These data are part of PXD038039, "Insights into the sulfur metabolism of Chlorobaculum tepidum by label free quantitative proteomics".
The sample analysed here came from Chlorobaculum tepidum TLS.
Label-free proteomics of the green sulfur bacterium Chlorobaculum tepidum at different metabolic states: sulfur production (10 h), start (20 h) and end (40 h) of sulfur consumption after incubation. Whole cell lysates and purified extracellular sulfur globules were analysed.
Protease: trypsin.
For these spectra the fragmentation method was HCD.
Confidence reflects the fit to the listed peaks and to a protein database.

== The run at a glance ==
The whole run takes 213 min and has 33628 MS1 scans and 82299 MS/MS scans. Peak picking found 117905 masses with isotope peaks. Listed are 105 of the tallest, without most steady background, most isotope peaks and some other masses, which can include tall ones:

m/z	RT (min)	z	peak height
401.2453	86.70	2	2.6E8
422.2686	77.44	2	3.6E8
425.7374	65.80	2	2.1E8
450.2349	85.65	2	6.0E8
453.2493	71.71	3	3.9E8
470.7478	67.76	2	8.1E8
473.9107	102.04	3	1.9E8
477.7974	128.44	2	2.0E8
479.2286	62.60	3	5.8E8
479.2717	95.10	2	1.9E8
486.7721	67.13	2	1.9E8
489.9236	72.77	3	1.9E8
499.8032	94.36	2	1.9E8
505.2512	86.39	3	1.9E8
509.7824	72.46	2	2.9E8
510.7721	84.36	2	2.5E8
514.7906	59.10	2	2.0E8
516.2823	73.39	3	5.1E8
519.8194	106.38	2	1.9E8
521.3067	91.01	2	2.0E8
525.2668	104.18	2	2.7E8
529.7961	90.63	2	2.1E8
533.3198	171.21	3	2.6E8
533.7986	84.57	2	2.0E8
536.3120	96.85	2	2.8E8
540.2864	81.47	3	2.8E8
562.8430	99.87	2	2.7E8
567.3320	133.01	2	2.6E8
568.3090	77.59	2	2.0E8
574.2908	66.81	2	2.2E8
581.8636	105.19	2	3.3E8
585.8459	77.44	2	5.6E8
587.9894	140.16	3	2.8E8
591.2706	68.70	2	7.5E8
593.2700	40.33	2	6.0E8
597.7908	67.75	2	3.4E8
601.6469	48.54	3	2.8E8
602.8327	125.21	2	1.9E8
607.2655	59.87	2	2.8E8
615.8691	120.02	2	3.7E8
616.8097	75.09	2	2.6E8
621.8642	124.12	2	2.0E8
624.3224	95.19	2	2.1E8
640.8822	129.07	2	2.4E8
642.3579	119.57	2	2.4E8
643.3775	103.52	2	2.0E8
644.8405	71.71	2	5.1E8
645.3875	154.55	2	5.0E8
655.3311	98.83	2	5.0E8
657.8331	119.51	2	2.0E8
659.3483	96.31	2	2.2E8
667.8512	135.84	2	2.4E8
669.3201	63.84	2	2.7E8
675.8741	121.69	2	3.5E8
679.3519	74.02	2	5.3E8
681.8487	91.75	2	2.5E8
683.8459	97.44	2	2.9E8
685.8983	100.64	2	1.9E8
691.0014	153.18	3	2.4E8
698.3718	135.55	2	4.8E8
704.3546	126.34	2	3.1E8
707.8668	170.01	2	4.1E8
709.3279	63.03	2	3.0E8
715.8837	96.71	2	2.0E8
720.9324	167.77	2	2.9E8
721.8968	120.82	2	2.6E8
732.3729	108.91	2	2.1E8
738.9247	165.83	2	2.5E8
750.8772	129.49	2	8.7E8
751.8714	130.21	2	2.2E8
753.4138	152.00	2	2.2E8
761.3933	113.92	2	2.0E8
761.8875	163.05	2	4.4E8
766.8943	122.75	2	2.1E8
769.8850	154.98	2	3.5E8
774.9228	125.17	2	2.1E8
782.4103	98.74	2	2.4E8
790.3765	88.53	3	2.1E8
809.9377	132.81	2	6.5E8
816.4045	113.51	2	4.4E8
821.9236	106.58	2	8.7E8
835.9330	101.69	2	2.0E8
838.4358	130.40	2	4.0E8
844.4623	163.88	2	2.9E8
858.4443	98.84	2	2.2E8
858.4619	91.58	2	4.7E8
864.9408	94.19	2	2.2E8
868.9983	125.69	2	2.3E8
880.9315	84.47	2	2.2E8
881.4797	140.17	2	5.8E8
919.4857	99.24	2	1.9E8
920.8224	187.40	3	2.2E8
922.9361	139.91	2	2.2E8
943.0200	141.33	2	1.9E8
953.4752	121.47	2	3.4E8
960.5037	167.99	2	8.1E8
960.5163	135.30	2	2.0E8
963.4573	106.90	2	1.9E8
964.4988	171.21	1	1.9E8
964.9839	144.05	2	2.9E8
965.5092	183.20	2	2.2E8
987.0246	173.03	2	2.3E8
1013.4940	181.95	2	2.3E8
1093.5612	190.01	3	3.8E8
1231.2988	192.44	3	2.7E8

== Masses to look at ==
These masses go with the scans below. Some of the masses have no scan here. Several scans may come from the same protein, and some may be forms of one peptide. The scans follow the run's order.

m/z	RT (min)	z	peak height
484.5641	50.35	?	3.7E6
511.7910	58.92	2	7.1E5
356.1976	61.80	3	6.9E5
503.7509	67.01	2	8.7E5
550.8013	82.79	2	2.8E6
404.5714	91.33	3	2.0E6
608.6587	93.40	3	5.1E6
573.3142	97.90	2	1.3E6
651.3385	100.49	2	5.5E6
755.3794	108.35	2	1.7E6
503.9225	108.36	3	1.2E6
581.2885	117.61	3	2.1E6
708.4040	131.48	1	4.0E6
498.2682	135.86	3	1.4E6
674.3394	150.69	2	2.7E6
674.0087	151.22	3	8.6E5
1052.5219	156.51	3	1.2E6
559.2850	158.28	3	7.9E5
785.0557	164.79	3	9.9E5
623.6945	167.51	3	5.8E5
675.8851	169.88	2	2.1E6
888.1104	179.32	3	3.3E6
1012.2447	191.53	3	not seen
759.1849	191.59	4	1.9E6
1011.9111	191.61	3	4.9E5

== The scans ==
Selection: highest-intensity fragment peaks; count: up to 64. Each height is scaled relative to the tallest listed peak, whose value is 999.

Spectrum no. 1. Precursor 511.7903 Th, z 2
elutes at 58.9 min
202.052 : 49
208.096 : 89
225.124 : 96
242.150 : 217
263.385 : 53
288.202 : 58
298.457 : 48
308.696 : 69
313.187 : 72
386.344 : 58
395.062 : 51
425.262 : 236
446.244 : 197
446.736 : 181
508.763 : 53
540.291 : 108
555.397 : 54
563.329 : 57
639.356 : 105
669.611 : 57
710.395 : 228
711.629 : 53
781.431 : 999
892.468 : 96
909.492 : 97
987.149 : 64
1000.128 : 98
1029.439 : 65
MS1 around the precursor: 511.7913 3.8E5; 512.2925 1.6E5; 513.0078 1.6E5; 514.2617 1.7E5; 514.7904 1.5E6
Annotation: 781.43 = y7 | 425.26 = y3 | 710.40 = y6 | 242.15 = b2 | 446.24 = y8-H2O^2 | 446.74 = y8-NH3^2 | 540.29 = y4 | 639.36 = y5 | 909.49 = y8 | 892.47 = y8-NH3 | 225.12 = b2-NH3 | 313.19 = b3 | 288.20 = y2
Peptide call: IQAAVDHLR (almost certain)
Protein: tRNA-dihydrouridine synthase (CT1929, Q8KB61)

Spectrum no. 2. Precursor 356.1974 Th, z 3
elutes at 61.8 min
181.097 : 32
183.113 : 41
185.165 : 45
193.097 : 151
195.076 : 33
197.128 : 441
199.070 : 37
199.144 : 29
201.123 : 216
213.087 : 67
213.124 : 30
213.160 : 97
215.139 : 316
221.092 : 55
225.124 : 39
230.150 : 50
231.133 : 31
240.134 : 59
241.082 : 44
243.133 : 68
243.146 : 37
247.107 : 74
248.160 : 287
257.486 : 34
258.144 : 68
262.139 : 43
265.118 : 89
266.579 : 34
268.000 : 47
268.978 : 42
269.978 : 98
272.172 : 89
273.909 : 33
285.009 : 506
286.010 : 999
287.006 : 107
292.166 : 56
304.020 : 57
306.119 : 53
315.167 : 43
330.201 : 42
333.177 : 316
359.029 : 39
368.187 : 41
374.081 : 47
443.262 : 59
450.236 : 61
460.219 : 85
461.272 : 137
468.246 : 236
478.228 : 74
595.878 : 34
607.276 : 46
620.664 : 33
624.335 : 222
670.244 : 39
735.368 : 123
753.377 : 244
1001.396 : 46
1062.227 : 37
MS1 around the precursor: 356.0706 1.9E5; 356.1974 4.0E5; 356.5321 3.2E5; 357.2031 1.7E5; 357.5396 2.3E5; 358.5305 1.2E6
Annotation: 333.18 = y3 | 753.38 = y6 | 468.25 = y8-H2O^2 | 624.34 = y5 | 201.12 = b2 | 461.27 = y4 | 735.37 = y6-H2O | 478.23 = int. EYKG | 258.14 = y2-H2O | 443.26 = y4-H2O | 315.17 = y3-H2O | 368.19 = y6-H2O^2 | 183.11 = b2-H2O
Peptide call: LSLEYKGEK (almost certain)
Protein: tRNA-dihydrouridine synthase (CT1929, Q8KB61)

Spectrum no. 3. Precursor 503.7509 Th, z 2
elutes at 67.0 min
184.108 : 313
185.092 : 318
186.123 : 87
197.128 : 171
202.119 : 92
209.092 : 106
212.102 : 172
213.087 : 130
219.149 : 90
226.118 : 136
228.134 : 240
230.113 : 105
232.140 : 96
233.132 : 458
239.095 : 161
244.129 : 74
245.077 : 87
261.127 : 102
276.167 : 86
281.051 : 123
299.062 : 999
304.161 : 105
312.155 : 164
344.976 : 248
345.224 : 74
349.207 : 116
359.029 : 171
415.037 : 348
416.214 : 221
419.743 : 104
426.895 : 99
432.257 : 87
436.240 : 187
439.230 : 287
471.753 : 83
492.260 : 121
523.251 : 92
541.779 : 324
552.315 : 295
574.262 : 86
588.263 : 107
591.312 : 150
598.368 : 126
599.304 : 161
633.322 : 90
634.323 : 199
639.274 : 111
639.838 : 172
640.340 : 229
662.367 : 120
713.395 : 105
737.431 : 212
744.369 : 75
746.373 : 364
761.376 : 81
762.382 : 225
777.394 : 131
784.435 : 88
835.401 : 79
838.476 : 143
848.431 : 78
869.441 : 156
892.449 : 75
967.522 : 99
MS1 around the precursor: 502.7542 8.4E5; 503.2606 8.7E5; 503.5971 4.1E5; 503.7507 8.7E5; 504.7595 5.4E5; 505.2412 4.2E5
Annotation: 212.10 = b3-H2O | 777.39 = y7 | 598.37 = y6-CH4SO | 492.26 = y4 | 662.37 = y6 | 230.11 = b3 | 713.40 = y7-CH4SO | 232.14 = y2 | 202.12 = a3 | 784.44 = y8-CH4SO | 471.75 = precursor-CH4SO^2 | 848.43 = y8 | 345.22 = y3
Peptide call: TGADGIM[Oxidation]IGR (more likely than not)
Protein: tRNA-dihydrouridine synthase (CT1929, Q8KB61), if the peptide is right
Apparently also in the isolation window: QTPVDETGKLYTR [z=3] - 276.17 = y2 | 439.23 = y3 | 552.32 = y4 | 737.43 = y6 | 838.48 = y7 | 967.52 = y8

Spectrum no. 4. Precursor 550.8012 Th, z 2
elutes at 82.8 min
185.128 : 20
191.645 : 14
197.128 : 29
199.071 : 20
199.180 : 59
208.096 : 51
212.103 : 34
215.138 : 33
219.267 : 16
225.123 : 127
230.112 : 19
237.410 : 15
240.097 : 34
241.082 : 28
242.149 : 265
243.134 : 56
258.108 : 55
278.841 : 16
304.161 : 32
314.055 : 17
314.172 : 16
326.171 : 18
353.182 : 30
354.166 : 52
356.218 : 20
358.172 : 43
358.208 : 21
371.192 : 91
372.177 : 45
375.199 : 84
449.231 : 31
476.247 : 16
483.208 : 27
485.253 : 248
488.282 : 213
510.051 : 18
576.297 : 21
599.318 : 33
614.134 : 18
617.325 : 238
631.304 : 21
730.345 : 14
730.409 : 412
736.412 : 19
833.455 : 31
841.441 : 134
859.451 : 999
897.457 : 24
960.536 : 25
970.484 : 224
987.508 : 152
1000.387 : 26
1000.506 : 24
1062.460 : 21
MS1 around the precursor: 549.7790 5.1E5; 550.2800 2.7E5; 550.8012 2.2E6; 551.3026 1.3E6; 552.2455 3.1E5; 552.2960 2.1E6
Annotation: 859.45 = y7 | 730.41 = y6 | 242.15 = b2 | 485.25 = y8-H2O^2 | 617.33 = y5 | 970.48 = y8-NH3 | 488.28 = y4 | 987.51 = y8 | 841.44 = y7-H2O | 225.12 = b2-NH3 | 371.19 = b3 | 375.20 = y3 | 243.13 = int. EL | 258.11 = int. QE | 354.17 = b3-NH3 | 372.18 = int. ELE | 358.17 = y3-NH3 | 240.10 = int. QE-H2O | 599.32 = y5-H2O | 215.14 = int. EL-CO | 304.16 = y2 | 353.18 = b3-H2O | 185.13 = int. IA | 356.22 = int. LEI | 230.11 = int. QE-CO | 314.17 = int. EIA
Peptide call: IQELEIAER (almost certain)
Protein: Endonuclease MutS2 (mutS2, Q8KFJ2)

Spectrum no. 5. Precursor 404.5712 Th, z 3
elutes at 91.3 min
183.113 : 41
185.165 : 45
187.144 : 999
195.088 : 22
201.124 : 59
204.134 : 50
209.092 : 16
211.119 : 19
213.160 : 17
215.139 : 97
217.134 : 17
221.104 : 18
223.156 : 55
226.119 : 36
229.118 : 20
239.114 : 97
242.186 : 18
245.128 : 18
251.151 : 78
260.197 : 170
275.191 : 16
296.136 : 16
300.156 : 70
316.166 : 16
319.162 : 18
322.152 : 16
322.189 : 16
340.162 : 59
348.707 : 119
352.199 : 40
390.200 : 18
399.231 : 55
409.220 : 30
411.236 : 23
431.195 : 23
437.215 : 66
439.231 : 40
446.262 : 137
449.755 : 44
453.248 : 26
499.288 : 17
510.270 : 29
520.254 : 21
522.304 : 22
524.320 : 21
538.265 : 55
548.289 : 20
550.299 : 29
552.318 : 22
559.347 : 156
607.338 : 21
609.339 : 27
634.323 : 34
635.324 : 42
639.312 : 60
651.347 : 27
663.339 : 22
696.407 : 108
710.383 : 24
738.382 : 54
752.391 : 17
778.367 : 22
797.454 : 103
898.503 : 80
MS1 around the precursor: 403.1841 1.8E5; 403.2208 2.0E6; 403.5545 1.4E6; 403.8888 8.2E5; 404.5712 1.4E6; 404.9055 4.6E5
Annotation: 187.14 = a2 | 260.20 = y2 | 559.35 = y5 | 446.26 = y4 | 348.71 = y6^2 | 696.41 = y6 | 797.45 = y7 | 239.11 = int. TH | 215.14 = b2 | 898.50 = y8 | 251.15 = int. HL | 300.16 = int. LGE | 437.22 = int. HLGE | 340.16 = int. TTH | 201.12 = int. VT | 399.23 = y7^2 | 223.16 = int. HL-CO | 185.17 = int. IV-CO | 449.76 = y8^2 | 183.11 = int. VT-H2O | 352.20 = int. THL | 439.23 = int. VTTH | 409.22 = int. THLG | 453.25 = int. TTHL | 211.12 = int. TH-CO | 242.19 = y2-H2O | 221.10 = int. TH-H2O | 213.16 = int. IV | 499.29 = y9^2 | 322.15 = int. TTH-H2O
Peptide call: TIVTTHLGELK (almost certain)
Protein: Endonuclease MutS2 (mutS2, Q8KFJ2)

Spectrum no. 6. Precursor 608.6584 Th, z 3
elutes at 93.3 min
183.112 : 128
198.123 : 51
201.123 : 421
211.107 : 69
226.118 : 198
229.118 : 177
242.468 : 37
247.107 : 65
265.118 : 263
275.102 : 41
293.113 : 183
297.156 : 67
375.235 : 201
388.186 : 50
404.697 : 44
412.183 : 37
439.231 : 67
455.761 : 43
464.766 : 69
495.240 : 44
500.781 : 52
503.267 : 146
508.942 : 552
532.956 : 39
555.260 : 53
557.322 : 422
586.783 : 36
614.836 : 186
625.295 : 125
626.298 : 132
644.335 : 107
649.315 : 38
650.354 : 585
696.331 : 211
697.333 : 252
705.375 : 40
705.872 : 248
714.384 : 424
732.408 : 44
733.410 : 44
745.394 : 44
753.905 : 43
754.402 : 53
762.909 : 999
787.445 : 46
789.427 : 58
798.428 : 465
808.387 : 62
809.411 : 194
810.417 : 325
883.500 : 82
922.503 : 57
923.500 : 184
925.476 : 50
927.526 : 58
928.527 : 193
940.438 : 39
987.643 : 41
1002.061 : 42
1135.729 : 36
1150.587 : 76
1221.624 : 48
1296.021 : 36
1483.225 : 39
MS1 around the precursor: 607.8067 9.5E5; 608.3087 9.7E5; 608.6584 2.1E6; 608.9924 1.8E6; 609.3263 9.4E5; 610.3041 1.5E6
Annotation: 762.91 = y14^2 | 650.35 = y12^2 | 508.94 = y14^3 | 798.43 = y15^2 | 714.38 = y13^2 | 557.32 = y10^2 | 201.12 = a2 | 705.87 = y13-NH3^2 | 375.24 = y3 | 226.12 = int. PQ | 614.84 = y11^2 | 229.12 = b2 | 644.34 = y6 | 211.11 = b2-H2O | 297.16 = int. APQ | 789.43 = y15-H2O^2 | 754.40 = y14-NH3^2 | 500.78 = y9^2 | 198.12 = int. PQ-CO | 753.91 = y14-H2O^2 | 705.38 = y13-H2O^2 | 412.18 = int. PQAD
Peptide call: EVAPQADLSIRPGDTVR (almost certain)
Protein: Endonuclease MutS2 (mutS2, Q8KFJ2)
Apparently also in the isolation window: EYILAADTYR [z=2] - 293.11 = b2 | 439.23 = y3 | 625.30 = y5 | 696.33 = y6 | 809.41 = y7 | 922.50 = y8

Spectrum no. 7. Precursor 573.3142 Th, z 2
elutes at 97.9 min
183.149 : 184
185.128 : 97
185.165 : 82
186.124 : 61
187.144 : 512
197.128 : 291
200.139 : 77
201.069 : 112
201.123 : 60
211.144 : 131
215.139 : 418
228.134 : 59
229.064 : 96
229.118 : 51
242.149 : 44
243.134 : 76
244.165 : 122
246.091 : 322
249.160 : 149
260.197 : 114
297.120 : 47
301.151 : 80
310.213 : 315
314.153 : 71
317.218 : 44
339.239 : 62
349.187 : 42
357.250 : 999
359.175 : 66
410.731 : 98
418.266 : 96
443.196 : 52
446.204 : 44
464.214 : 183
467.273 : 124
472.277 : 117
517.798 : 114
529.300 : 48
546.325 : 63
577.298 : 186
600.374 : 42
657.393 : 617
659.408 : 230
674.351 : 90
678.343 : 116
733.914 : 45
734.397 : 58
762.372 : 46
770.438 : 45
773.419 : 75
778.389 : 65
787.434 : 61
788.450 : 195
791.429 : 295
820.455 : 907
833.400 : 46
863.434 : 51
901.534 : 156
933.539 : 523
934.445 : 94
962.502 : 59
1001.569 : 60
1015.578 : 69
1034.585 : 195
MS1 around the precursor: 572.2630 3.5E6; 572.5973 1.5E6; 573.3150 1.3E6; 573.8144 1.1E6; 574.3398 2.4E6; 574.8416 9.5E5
Annotation: 357.25 = y3 | 244.17 = y2 | 185.13 = b2 | 339.24 = y3-H2O
Peptide call: LAVETGSMLPK (more likely than not)
Protein: Endonuclease MutS2 (mutS2, Q8KFJ2), if the peptide is right

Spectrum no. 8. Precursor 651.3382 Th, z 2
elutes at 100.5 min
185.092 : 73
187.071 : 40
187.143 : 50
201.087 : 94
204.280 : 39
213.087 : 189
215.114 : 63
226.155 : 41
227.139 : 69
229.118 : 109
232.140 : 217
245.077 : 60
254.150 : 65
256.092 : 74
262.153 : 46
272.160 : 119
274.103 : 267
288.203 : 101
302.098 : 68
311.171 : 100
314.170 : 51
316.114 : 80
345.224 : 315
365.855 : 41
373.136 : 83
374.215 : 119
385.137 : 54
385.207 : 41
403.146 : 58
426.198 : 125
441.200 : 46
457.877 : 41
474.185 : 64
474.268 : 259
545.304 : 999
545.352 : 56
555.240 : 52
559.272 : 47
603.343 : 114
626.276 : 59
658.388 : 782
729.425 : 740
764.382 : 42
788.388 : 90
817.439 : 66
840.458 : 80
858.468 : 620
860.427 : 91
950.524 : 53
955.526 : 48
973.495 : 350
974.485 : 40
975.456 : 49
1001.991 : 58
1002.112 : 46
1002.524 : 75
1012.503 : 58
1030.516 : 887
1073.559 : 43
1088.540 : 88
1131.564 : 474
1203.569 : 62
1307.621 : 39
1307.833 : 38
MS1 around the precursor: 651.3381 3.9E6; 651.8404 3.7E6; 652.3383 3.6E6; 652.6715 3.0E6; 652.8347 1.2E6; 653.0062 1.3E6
Annotation: 545.30 = y5 | 1030.52 = y10 | 658.39 = y6 | 729.43 = y7 | 858.47 = y8 | 1131.56 = y11 | 973.50 = y9 | 345.22 = y3 | 274.10 = int. TGD | 474.27 = y4 | 232.14 = y2 | 426.20 = b5-H2O | 272.16 = b3 | 311.17 = b4-H2O | 201.09 = int. EA | 373.14 = int. GDEA | 316.11 = int. DEA | 840.46 = y8-H2O | 256.09 = int. TGD-H2O | 302.10 = int. GDE | 254.15 = b3-H2O | 215.11 = y2-NH3 | 245.08 = int. DE | 626.28 = b7-H2O | 1012.50 = y10-H2O | 403.15 = int. TGDE | 555.24 = b6-H2O | 314.17 = int. EAI | 385.21 = int. EAIA
Peptide call: GLTGDEAIAEIGR (almost certain)
Protein: Endonuclease MutS2 (mutS2, Q8KFJ2)

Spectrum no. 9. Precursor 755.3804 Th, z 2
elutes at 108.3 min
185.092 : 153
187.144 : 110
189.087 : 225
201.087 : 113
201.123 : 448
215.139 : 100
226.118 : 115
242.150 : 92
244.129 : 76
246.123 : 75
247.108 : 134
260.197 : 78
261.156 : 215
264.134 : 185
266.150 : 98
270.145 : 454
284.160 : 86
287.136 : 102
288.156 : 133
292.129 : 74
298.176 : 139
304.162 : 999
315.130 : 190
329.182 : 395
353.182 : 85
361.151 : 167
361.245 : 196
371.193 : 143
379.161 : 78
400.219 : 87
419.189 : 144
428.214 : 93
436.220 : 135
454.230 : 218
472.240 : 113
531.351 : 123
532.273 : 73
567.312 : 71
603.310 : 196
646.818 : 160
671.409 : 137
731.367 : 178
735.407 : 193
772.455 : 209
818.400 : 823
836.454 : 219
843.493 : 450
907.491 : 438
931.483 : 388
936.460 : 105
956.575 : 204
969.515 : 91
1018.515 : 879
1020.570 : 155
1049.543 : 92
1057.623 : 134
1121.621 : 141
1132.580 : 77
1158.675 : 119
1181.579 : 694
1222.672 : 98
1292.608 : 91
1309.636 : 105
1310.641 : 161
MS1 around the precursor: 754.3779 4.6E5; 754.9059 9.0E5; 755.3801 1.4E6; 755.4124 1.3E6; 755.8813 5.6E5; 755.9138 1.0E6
Annotation: 304.16 = y2 | 1018.52 = y9 | 818.40 = y7 | 1181.58 = y10 | 201.12 = b2 | 329.18 = b3 | 931.48 = y8 | 603.31 = y5 | 264.13 = int. QY-CO | 731.37 = y6 | 361.15 = int. QYS-H2O | 1310.64 = y11+i | 419.19 = y3 | 1309.64 = y11 | 287.14 = y2-NH3 | 428.21 = int. QAID | 242.15 = int. IQ | 1292.61 = y11-NH3 | 400.22 = int. ISQA | 379.16 = int. QYS | 292.13 = int. QY | 532.27 = y4
Peptide call: SIQYSISQAIDER (almost certain)
Protein: Endonuclease MutS2 (mutS2, Q8KFJ2)
Apparently also in the isolation window: TSVTTIATGM[Oxidation]GITLK [z=2] - 189.09 = b2 | 260.20 = y2 | 288.16 = b3 | 361.25 = y3 | 531.35 = y5 | 735.41 = y7 | 836.45 = y8 | 907.49 = y9 | 1020.57 = y10 | 1121.62 = y11 | 1222.67 = y12

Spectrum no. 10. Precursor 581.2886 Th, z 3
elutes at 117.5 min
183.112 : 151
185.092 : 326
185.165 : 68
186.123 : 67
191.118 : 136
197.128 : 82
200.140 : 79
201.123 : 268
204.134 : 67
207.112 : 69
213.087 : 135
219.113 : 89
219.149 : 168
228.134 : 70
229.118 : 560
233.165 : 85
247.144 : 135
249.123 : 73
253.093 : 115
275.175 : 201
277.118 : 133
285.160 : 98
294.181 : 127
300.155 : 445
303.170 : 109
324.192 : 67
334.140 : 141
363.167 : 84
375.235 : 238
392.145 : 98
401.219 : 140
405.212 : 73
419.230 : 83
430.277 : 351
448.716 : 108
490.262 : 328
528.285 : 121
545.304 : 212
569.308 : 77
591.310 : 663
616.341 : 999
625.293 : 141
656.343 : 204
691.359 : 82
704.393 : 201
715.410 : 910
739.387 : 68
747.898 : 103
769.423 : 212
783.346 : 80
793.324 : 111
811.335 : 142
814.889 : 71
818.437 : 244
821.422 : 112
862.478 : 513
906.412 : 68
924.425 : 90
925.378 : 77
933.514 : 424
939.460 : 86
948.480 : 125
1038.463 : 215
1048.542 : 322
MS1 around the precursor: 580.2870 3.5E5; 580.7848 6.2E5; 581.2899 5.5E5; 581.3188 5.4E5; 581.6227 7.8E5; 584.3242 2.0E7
Annotation: 591.31 = y5 | 490.26 = y4 | 818.44 = y7 | 375.24 = y3 | 1038.46 = b9 | 704.39 = y6 | 811.34 = b7 | 793.32 = b7-H2O | 924.43 = b8 | 783.35 = a7 | 814.89 = y14^2 | 906.41 = b8-H2O
Peptide call: IGWDHDSINITDTVR (almost certain)
Protein: tRNA-dihydrouridine synthase (CT1929, Q8KB61)

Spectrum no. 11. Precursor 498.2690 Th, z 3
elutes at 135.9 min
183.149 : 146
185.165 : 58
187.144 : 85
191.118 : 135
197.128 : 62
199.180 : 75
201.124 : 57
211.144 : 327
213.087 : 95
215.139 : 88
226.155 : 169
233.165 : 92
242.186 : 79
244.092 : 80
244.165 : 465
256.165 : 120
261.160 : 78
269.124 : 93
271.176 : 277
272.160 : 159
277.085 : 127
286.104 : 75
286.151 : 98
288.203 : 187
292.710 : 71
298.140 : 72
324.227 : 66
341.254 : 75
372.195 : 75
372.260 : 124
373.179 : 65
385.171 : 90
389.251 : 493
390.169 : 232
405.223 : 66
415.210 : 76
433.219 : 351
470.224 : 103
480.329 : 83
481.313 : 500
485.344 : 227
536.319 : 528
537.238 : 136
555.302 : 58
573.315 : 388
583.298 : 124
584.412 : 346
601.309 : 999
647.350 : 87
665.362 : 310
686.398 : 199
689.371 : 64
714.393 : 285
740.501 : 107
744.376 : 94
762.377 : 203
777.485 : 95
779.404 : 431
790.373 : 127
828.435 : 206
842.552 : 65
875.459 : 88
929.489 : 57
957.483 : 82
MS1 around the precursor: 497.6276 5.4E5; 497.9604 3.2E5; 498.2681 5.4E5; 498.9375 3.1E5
Annotation: 601.31 = b5 | 536.32 = y4 | 389.25 = y3 | 779.40 = y6 | 573.32 = a5 | 433.22 = b3 | 665.36 = y5 | 714.39 = b6 | 271.18 = y2-NH3 | 828.44 = b7 | 762.38 = y6-NH3 | 686.40 = a6 | 288.20 = y2 | 583.30 = b5-H2O | 286.15 = b2 | 269.12 = b2-NH3 | 215.14 = int. TI | 875.46 = y7-NH3 | 647.35 = y5-H2O | 187.14 = int. TI-CO | 957.48 = b8 | 244.09 = int. NE | 415.21 = b3-H2O | 405.22 = a3 | 197.13 = int. TI-H2O | 929.49 = a8
Peptide call: ERFPALNEFTIR (almost certain)
Protein: Endonuclease MutS2 (mutS2, Q8KFJ2)
Apparently also in the isolation window: M[Oxidation]ELFLTGVVLKPK [z=3] - 244.17 = y2 | 277.09 = b2 | 372.26 = y3 | 390.17 = b3 | 485.34 = y4 | 537.24 = b4 | 584.41 = y5 | 740.50 = y7

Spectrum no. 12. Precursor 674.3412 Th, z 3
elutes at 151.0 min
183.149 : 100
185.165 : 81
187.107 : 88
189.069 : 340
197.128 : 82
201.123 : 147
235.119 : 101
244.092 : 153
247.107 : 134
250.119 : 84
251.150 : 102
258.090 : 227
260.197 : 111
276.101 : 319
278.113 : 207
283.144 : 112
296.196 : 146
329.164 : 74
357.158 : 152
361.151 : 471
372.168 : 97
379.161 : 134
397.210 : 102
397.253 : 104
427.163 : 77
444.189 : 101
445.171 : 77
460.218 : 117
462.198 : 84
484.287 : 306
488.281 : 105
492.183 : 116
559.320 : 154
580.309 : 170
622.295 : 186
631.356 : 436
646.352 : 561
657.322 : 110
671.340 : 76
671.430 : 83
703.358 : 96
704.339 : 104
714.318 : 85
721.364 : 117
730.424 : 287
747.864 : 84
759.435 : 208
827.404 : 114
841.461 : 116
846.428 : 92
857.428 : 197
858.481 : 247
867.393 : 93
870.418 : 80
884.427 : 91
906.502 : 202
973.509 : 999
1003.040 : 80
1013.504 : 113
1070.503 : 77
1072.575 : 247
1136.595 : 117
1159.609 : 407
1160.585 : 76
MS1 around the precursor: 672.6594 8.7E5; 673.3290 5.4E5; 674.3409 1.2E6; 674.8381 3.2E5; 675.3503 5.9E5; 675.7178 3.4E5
Annotation: 646.35 = y6 | 759.44 = y7 | 906.50 = y8 | 622.30 = b6 | 559.32 = y5 | 721.36 = b7 | 1136.60 = y10 | 492.18 = b5-NH3 | 488.28 = y4 | 704.34 = b7-NH3 | 703.36 = b7-H2O | 867.39 = b8-NH3 | 884.43 = b8
Peptide call: QHGADIVYTEFISAEALR via the M+1 peak (highly likely)
Protein: tRNA-dihydrouridine synthase (CT1929, Q8KB61)

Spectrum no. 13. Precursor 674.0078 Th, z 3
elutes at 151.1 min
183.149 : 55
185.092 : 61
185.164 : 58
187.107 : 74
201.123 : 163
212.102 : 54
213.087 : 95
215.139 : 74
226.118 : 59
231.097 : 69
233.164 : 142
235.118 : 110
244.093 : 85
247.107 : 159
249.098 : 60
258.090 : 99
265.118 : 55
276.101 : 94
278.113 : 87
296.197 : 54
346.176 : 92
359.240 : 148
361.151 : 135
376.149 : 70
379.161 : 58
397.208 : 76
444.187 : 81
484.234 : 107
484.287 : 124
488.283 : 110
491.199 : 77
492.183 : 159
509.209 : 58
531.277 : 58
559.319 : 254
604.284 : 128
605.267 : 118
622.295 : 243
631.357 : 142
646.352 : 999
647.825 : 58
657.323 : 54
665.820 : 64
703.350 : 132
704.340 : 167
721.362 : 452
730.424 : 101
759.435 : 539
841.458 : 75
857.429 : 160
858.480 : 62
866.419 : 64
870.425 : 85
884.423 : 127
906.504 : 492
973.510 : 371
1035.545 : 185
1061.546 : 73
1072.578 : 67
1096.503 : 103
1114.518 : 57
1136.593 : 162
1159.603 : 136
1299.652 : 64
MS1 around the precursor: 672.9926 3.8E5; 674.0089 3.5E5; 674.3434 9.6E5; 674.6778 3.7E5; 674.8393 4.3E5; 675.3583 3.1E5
Annotation: 646.35 = y6 | 759.44 = y7 | 906.50 = y8 | 721.36 = b7 | 559.32 = y5 | 622.30 = b6 | 1035.55 = y9 | 704.34 = b7-NH3 | 201.12 = int. IS | 1136.59 = y10 | 247.11 = int. YT-H2O | 492.18 = b5-NH3 | 359.24 = y3 | 703.35 = b7-H2O | 604.28 = b6-H2O | 884.42 = b8 | 605.27 = b6-NH3 | 488.28 = y4 | 484.23 = b9-H2O^2 | 1096.50 = b10-H2O | 213.09 = int. TE-H2O | 244.09 = int. GAD | 491.20 = b5-H2O | 231.10 = int. TE | 1299.65 = y11 | 866.42 = b8-H2O | 249.10 = b2-NH3 | 509.21 = b5 | 1114.52 = b10 | 265.12 = int. YT
Peptide call: QHGADIVYTEFISAEALR (almost certain)
Protein: tRNA-dihydrouridine synthase (CT1929, Q8KB61)

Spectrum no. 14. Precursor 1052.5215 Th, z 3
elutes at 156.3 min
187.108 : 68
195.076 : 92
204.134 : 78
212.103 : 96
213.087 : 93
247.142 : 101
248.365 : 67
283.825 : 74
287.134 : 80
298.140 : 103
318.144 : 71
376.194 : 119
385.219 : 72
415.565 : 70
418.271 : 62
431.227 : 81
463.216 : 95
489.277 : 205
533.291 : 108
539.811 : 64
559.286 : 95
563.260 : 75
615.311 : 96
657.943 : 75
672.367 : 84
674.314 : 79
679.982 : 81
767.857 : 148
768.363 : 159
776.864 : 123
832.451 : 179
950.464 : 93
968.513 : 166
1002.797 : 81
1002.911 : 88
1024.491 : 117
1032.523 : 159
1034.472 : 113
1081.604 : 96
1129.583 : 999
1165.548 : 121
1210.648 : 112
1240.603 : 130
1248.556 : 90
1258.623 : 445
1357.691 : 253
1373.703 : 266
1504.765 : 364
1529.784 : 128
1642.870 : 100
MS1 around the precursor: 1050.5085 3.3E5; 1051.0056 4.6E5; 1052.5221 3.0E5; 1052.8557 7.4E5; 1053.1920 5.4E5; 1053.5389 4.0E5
Annotation: 1129.58 = y10 | 1258.62 = y11 | 1504.77 = y13 | 1357.69 = y12 | 489.28 = y4 | 832.45 = y7 | 1032.52 = y9 | 1240.60 = y11-H2O | 1165.55 = b10 | 376.19 = y3 | 298.14 = int. EPA | 247.14 = int. VF | 559.29 = int. PGYIQ | 950.46 = b8 | 672.37 = b6 | 431.23 = b4 | 287.13 = int. QTG | 674.31 = int. PGYIQD | 318.14 = int. PGY
Peptide call: LPGYIQDYSQTGQTVFVEPAETLEISNR (highly likely)
Protein: Endonuclease MutS2 (mutS2, Q8KFJ2)

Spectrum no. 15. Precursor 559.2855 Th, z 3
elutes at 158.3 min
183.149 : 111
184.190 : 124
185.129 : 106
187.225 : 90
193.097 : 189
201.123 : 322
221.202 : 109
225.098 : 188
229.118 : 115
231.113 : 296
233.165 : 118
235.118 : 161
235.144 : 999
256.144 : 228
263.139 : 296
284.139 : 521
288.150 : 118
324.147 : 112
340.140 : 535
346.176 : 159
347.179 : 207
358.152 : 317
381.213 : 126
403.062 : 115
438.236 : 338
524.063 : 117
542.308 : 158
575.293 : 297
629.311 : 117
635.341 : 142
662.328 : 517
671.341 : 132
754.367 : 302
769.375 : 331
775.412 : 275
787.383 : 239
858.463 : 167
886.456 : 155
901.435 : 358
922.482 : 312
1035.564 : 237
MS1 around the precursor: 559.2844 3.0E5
Annotation: 340.14 = b3-H2O | 662.33 = y6 | 901.44 = b7 | 438.24 = y4 | 358.15 = b3 | 922.48 = y8 | 754.37 = b6 | 575.29 = y5 | 775.41 = y7 | 1035.56 = y9 | 193.10 = a2 | 381.21 = y3 | 288.15 = y5^2
Peptide call: GYHPWLFISHGFSK (almost certain)
Protein: Endonuclease MutS2 (mutS2, Q8KFJ2)

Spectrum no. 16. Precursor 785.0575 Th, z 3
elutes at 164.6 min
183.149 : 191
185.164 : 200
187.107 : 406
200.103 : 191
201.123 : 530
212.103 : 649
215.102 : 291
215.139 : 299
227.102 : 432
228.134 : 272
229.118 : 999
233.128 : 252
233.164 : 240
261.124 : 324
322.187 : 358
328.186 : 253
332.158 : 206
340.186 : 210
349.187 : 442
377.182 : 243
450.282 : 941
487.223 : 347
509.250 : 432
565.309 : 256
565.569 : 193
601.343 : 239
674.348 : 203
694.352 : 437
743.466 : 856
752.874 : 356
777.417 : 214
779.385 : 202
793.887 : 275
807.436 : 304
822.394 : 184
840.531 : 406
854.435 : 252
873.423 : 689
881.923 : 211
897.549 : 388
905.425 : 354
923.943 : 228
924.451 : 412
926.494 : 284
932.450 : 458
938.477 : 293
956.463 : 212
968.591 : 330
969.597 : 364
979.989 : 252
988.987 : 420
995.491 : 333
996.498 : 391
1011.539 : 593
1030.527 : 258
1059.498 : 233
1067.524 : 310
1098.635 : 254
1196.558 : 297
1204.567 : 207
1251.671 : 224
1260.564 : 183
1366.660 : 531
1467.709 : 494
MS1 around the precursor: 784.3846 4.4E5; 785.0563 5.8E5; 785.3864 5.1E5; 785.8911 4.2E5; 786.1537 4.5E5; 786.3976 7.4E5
Annotation: 450.28 = y3 | 212.10 = b3-H2O | 1366.66 = y11 | 1467.71 = y12 | 932.45 = y16^2 | 349.19 = a4 | 694.35 = y5 | 988.99 = y17^2 | 924.45 = y16-NH3^2+i | 1067.52 = y8 | 807.44 = y6 | 1196.56 = y9 | 938.48 = y7 | 793.89 = y13-H2O^2 | 565.31 = y4 | 979.99 = y17-H2O^2 | 377.18 = b4 | 923.94 = y16-NH3^2 | 881.92 = y15^2 | 674.35 = b7-H2O | 779.39 = precursor-NH3^3 | 822.39 = y14-H2O^2
Peptide call: ATGFLTTGHTGLEEMIEDFRK (almost certain)
Protein: Endonuclease MutS2 (mutS2, Q8KFJ2)

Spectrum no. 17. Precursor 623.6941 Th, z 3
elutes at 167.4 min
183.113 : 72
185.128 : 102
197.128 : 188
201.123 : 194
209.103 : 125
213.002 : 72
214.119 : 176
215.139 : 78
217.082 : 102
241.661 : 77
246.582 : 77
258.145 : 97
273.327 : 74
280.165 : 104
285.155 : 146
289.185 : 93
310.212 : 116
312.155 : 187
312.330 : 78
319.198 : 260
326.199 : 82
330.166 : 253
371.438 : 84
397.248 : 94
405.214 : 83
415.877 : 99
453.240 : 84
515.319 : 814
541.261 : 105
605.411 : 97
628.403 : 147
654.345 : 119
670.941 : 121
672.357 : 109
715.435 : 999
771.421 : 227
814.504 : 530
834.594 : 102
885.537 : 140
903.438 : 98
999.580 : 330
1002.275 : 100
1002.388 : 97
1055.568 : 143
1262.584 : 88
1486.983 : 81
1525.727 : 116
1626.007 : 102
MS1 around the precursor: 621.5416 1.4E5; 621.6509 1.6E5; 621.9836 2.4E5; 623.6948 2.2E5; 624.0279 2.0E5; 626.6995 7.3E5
Annotation: 715.44 = y7 | 515.32 = y5 | 814.50 = y8 | 999.58 = y10 | 319.20 = y3 | 330.17 = b3 | 771.42 = b8 | 201.12 = b2 | 197.13 = int. PV | 312.16 = b3-H2O | 214.12 = int. VN | 628.40 = y6 | 285.16 = int. VNA | 1055.57 = b11 | 885.54 = y9 | 654.35 = b7-H2O | 310.21 = int. LPV | 672.36 = b7 | 217.08 = int. SE | 185.13 = int. IA | 258.15 = int. SAV | 397.25 = int. VSLP | 183.11 = b2-H2O
Peptide call: LSEIASAVVNAVSLPVTAK (almost certain)
Protein: tRNA-dihydrouridine synthase (CT1929, Q8KB61)

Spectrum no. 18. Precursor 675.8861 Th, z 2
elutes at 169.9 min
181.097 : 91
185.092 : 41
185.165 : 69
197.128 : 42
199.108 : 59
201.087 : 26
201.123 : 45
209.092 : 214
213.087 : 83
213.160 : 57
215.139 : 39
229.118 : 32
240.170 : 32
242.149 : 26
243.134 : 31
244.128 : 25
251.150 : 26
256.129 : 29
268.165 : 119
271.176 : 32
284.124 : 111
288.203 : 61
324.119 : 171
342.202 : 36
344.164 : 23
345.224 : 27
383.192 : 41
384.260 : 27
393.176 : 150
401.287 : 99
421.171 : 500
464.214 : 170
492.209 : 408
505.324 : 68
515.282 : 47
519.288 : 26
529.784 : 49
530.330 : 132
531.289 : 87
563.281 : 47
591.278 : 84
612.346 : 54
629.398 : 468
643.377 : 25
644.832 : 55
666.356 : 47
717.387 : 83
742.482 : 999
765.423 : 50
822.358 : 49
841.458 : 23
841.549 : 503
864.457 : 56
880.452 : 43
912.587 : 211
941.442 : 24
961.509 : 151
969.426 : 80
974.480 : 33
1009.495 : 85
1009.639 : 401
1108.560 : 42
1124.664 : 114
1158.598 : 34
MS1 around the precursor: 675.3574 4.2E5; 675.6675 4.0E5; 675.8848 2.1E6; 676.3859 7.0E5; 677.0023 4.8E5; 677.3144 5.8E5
Annotation: 742.48 = y6 | 841.55 = y7 | 421.17 = b4-H2O | 629.40 = y5 | 492.21 = b5-H2O | 1009.64 = y9 | 209.09 = b2-H2O | 912.59 = y8 | 324.12 = b3-H2O | 530.33 = y4 | 268.17 = int. PAV | 1124.66 = y10 | 284.12 = int. DPA | 401.29 = y3 | 591.28 = b6-H2O | 213.09 = int. PD | 185.17 = int. VI-CO | 505.32 = y9^2 | 288.20 = y2 | 199.11 = a2 | 213.16 = int. VI | 201.12 = int. VE-CO | 185.09 = int. PD-CO | 383.19 = int. DPAV | 215.14 = int. EL-CO | 342.20 = int. IVE | 229.12 = int. VE | 271.18 = y2-NH3 | 243.13 = int. EL | 384.26 = y3-NH3
Peptide call: EPDPAVIVELLR (almost certain)
Protein: tRNA-dihydrouridine synthase (CT1929, Q8KB61)

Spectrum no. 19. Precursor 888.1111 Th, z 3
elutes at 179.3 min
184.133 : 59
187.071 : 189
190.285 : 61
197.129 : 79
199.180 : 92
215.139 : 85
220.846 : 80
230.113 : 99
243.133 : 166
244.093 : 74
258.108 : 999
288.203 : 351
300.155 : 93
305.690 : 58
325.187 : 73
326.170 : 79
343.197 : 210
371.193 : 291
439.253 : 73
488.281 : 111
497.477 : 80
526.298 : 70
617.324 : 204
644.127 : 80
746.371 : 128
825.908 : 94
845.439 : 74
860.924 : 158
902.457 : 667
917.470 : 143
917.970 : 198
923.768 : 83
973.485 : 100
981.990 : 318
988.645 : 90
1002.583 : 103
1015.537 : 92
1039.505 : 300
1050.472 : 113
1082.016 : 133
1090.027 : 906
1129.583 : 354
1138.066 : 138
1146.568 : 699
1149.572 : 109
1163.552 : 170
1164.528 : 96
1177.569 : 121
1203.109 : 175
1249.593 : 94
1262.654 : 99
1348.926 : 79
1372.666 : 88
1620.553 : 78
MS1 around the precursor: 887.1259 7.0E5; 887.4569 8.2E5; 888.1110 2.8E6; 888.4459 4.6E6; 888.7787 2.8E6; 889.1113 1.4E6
Annotation: 258.11 = b2 | 1146.57 = y19^2 | 371.19 = b3 | 343.20 = a3 | 1203.11 = y20^2 | 860.92 = b14^2 | 230.11 = a2 | 1249.59 = b10
Peptide call: QELENVRHNERIMAAFDSLYAR (less likely)
Protein: Endonuclease MutS2 (mutS2, Q8KFJ2), if the peptide is right

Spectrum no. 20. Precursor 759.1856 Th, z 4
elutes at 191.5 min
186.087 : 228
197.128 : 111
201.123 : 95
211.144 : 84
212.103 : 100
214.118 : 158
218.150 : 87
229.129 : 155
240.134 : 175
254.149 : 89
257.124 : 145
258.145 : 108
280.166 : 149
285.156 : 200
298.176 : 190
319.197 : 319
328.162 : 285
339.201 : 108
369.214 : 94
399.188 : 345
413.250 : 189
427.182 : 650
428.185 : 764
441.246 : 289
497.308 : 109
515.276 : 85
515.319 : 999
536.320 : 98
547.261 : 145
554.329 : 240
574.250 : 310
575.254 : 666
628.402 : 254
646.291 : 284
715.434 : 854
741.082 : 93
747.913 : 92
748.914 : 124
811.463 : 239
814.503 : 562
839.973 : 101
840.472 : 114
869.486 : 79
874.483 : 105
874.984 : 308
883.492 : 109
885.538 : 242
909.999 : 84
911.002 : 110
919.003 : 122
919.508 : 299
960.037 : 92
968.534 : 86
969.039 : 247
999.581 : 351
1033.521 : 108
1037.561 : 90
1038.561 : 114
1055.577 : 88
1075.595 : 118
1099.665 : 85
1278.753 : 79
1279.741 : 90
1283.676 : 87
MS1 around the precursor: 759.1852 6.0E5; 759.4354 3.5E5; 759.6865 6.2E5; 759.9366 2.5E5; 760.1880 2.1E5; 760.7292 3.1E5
Relative to scan 17, the neutral mass is about 1164.65 Da heavier. Shared peaks include scan 17's y3, y5, y6, y7, y8, y9 and y10.
Annotation: 515.32 = y5 | 715.43 = y7 | 814.50 = y8 | 999.58 = y10 | 319.20 = y3 | 441.25 = b6 | 328.16 = b5 | 628.40 = y6 | 885.54 = y9 | 554.33 = b7 | 811.46 = b9 | 186.09 = b3 | 285.16 = int. VNA | 298.18 = int. SLP | 413.25 = a6 | 240.13 = int. KE-H2O | 214.12 = int. VN | 229.13 = a4 | 280.17 = int. SLP-H2O | 257.12 = b4 | 919.00 = b19^2 | 840.47 = b26^3 | 1038.56 = b11+i | 197.13 = int. PV | 883.49 = b18^2 | 497.31 = y5-H2O | 258.15 = int. KE | 874.48 = b18-H2O^2 | 839.97 = b17^2 | 536.32 = b7-H2O | 201.12 = y2-NH3 | 369.21 = int. PVTA | 747.91 = b15^2 | 1037.56 = b11 | 218.15 = y2 | 968.53 = b20^2 | 910.00 = b19-H2O^2 | 211.14 = int. LP | 869.49 = y18-H2O^2
Peptide call: GAGAALLKEPEKLSEIASAVVNAVSLPVTAK (almost certain)
Protein: tRNA-dihydrouridine synthase (CT1929, Q8KB61)

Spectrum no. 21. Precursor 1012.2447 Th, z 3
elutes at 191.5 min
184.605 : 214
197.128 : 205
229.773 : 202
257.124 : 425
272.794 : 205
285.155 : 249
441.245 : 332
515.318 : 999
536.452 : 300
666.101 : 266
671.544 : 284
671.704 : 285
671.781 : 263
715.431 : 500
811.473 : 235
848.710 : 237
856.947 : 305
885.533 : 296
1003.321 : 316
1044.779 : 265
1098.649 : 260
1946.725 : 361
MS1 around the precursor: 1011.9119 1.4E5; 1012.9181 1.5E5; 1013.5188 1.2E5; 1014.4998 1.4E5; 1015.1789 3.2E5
Annotation: 515.32 = y5 | 715.43 = y7 | 257.12 = b4 | 441.25 = b6 | 885.53 = y9 | 1098.65 = y11 | 285.16 = int. VNA | 811.47 = b9 | 197.13 = int. PV
Peptide call: GAGAALLKEPEKLSEIASAVVNAVSLPVTAK via the M+1 peak (about even)
Protein: tRNA-dihydrouridine synthase (CT1929, Q8KB61), if the peptide is right

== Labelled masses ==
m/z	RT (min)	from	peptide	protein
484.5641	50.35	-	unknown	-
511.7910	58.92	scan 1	IQAAVDHLR	tRNA-dihydrouridine synthase (Q8KB61)
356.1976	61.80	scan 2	LSLEYKGEK	tRNA-dihydrouridine synthase (Q8KB61)
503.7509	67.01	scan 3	TGADGIM[Oxidation]IGR (uncertain)	tRNA-dihydrouridine synthase (Q8KB61), if the peptide is right
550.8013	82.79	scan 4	IQELEIAER	mutS2
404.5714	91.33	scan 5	TIVTTHLGELK	mutS2
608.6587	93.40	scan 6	EVAPQADLSIRPGDTVR	mutS2
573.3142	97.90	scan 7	LAVETGSMLPK (uncertain)	mutS2, if the peptide is right
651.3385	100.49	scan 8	GLTGDEAIAEIGR	mutS2
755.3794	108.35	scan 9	SIQYSISQAIDER	mutS2
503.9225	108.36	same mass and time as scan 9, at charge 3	SIQYSISQAIDER	mutS2
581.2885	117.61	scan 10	IGWDHDSINITDTVR	tRNA-dihydrouridine synthase (Q8KB61)
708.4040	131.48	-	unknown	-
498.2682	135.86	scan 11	ERFPALNEFTIR	mutS2
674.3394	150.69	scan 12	QHGADIVYTEFISAEALR via the M+1 peak	tRNA-dihydrouridine synthase (Q8KB61)
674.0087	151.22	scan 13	QHGADIVYTEFISAEALR	tRNA-dihydrouridine synthase (Q8KB61)
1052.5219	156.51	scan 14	LPGYIQDYSQTGQTVFVEPAETLEISNR	mutS2
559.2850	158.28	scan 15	GYHPWLFISHGFSK	mutS2
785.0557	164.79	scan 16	ATGFLTTGHTGLEEMIEDFRK	mutS2
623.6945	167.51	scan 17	LSEIASAVVNAVSLPVTAK	tRNA-dihydrouridine synthase (Q8KB61)
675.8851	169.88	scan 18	EPDPAVIVELLR	tRNA-dihydrouridine synthase (Q8KB61)
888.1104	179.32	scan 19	QELENVRHNERIMAAFDSLYAR (only a guess)	mutS2, if the peptide is right
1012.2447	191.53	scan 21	GAGAALLKEPEKLSEIASAVVNAVSLPVTAK via the M+1 peak (uncertain)	tRNA-dihydrouridine synthase (Q8KB61), if the peptide is right
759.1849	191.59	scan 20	GAGAALLKEPEKLSEIASAVVNAVSLPVTAK	tRNA-dihydrouridine synthase (Q8KB61)
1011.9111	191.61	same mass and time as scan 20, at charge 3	GAGAALLKEPEKLSEIASAVVNAVSLPVTAK	tRNA-dihydrouridine synthase (Q8KB61)

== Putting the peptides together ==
- Scans 1, 2, 10, 12, 13, 17, 18 and 20: 7 peptides of tRNA-dihydrouridine synthase (CT1929, Q8KB61). These scans cover residues 36-53, 114-144, 147-161, 261-278 and 308-319 of its 352 residues. Scans 3 and 21 may belong here too.
- Scans 4, 5, 6, 8, 9, 11, 14, 15 and 16: 9 peptides of Endonuclease MutS2 (mutS2, Q8KFJ2). These scans cover residues 116-127, 133-145, 211-247, 309-322, 452-462, 516-536, 636-652 and 727-739 of its 798 residues. Scans 7 and 19 may belong here too.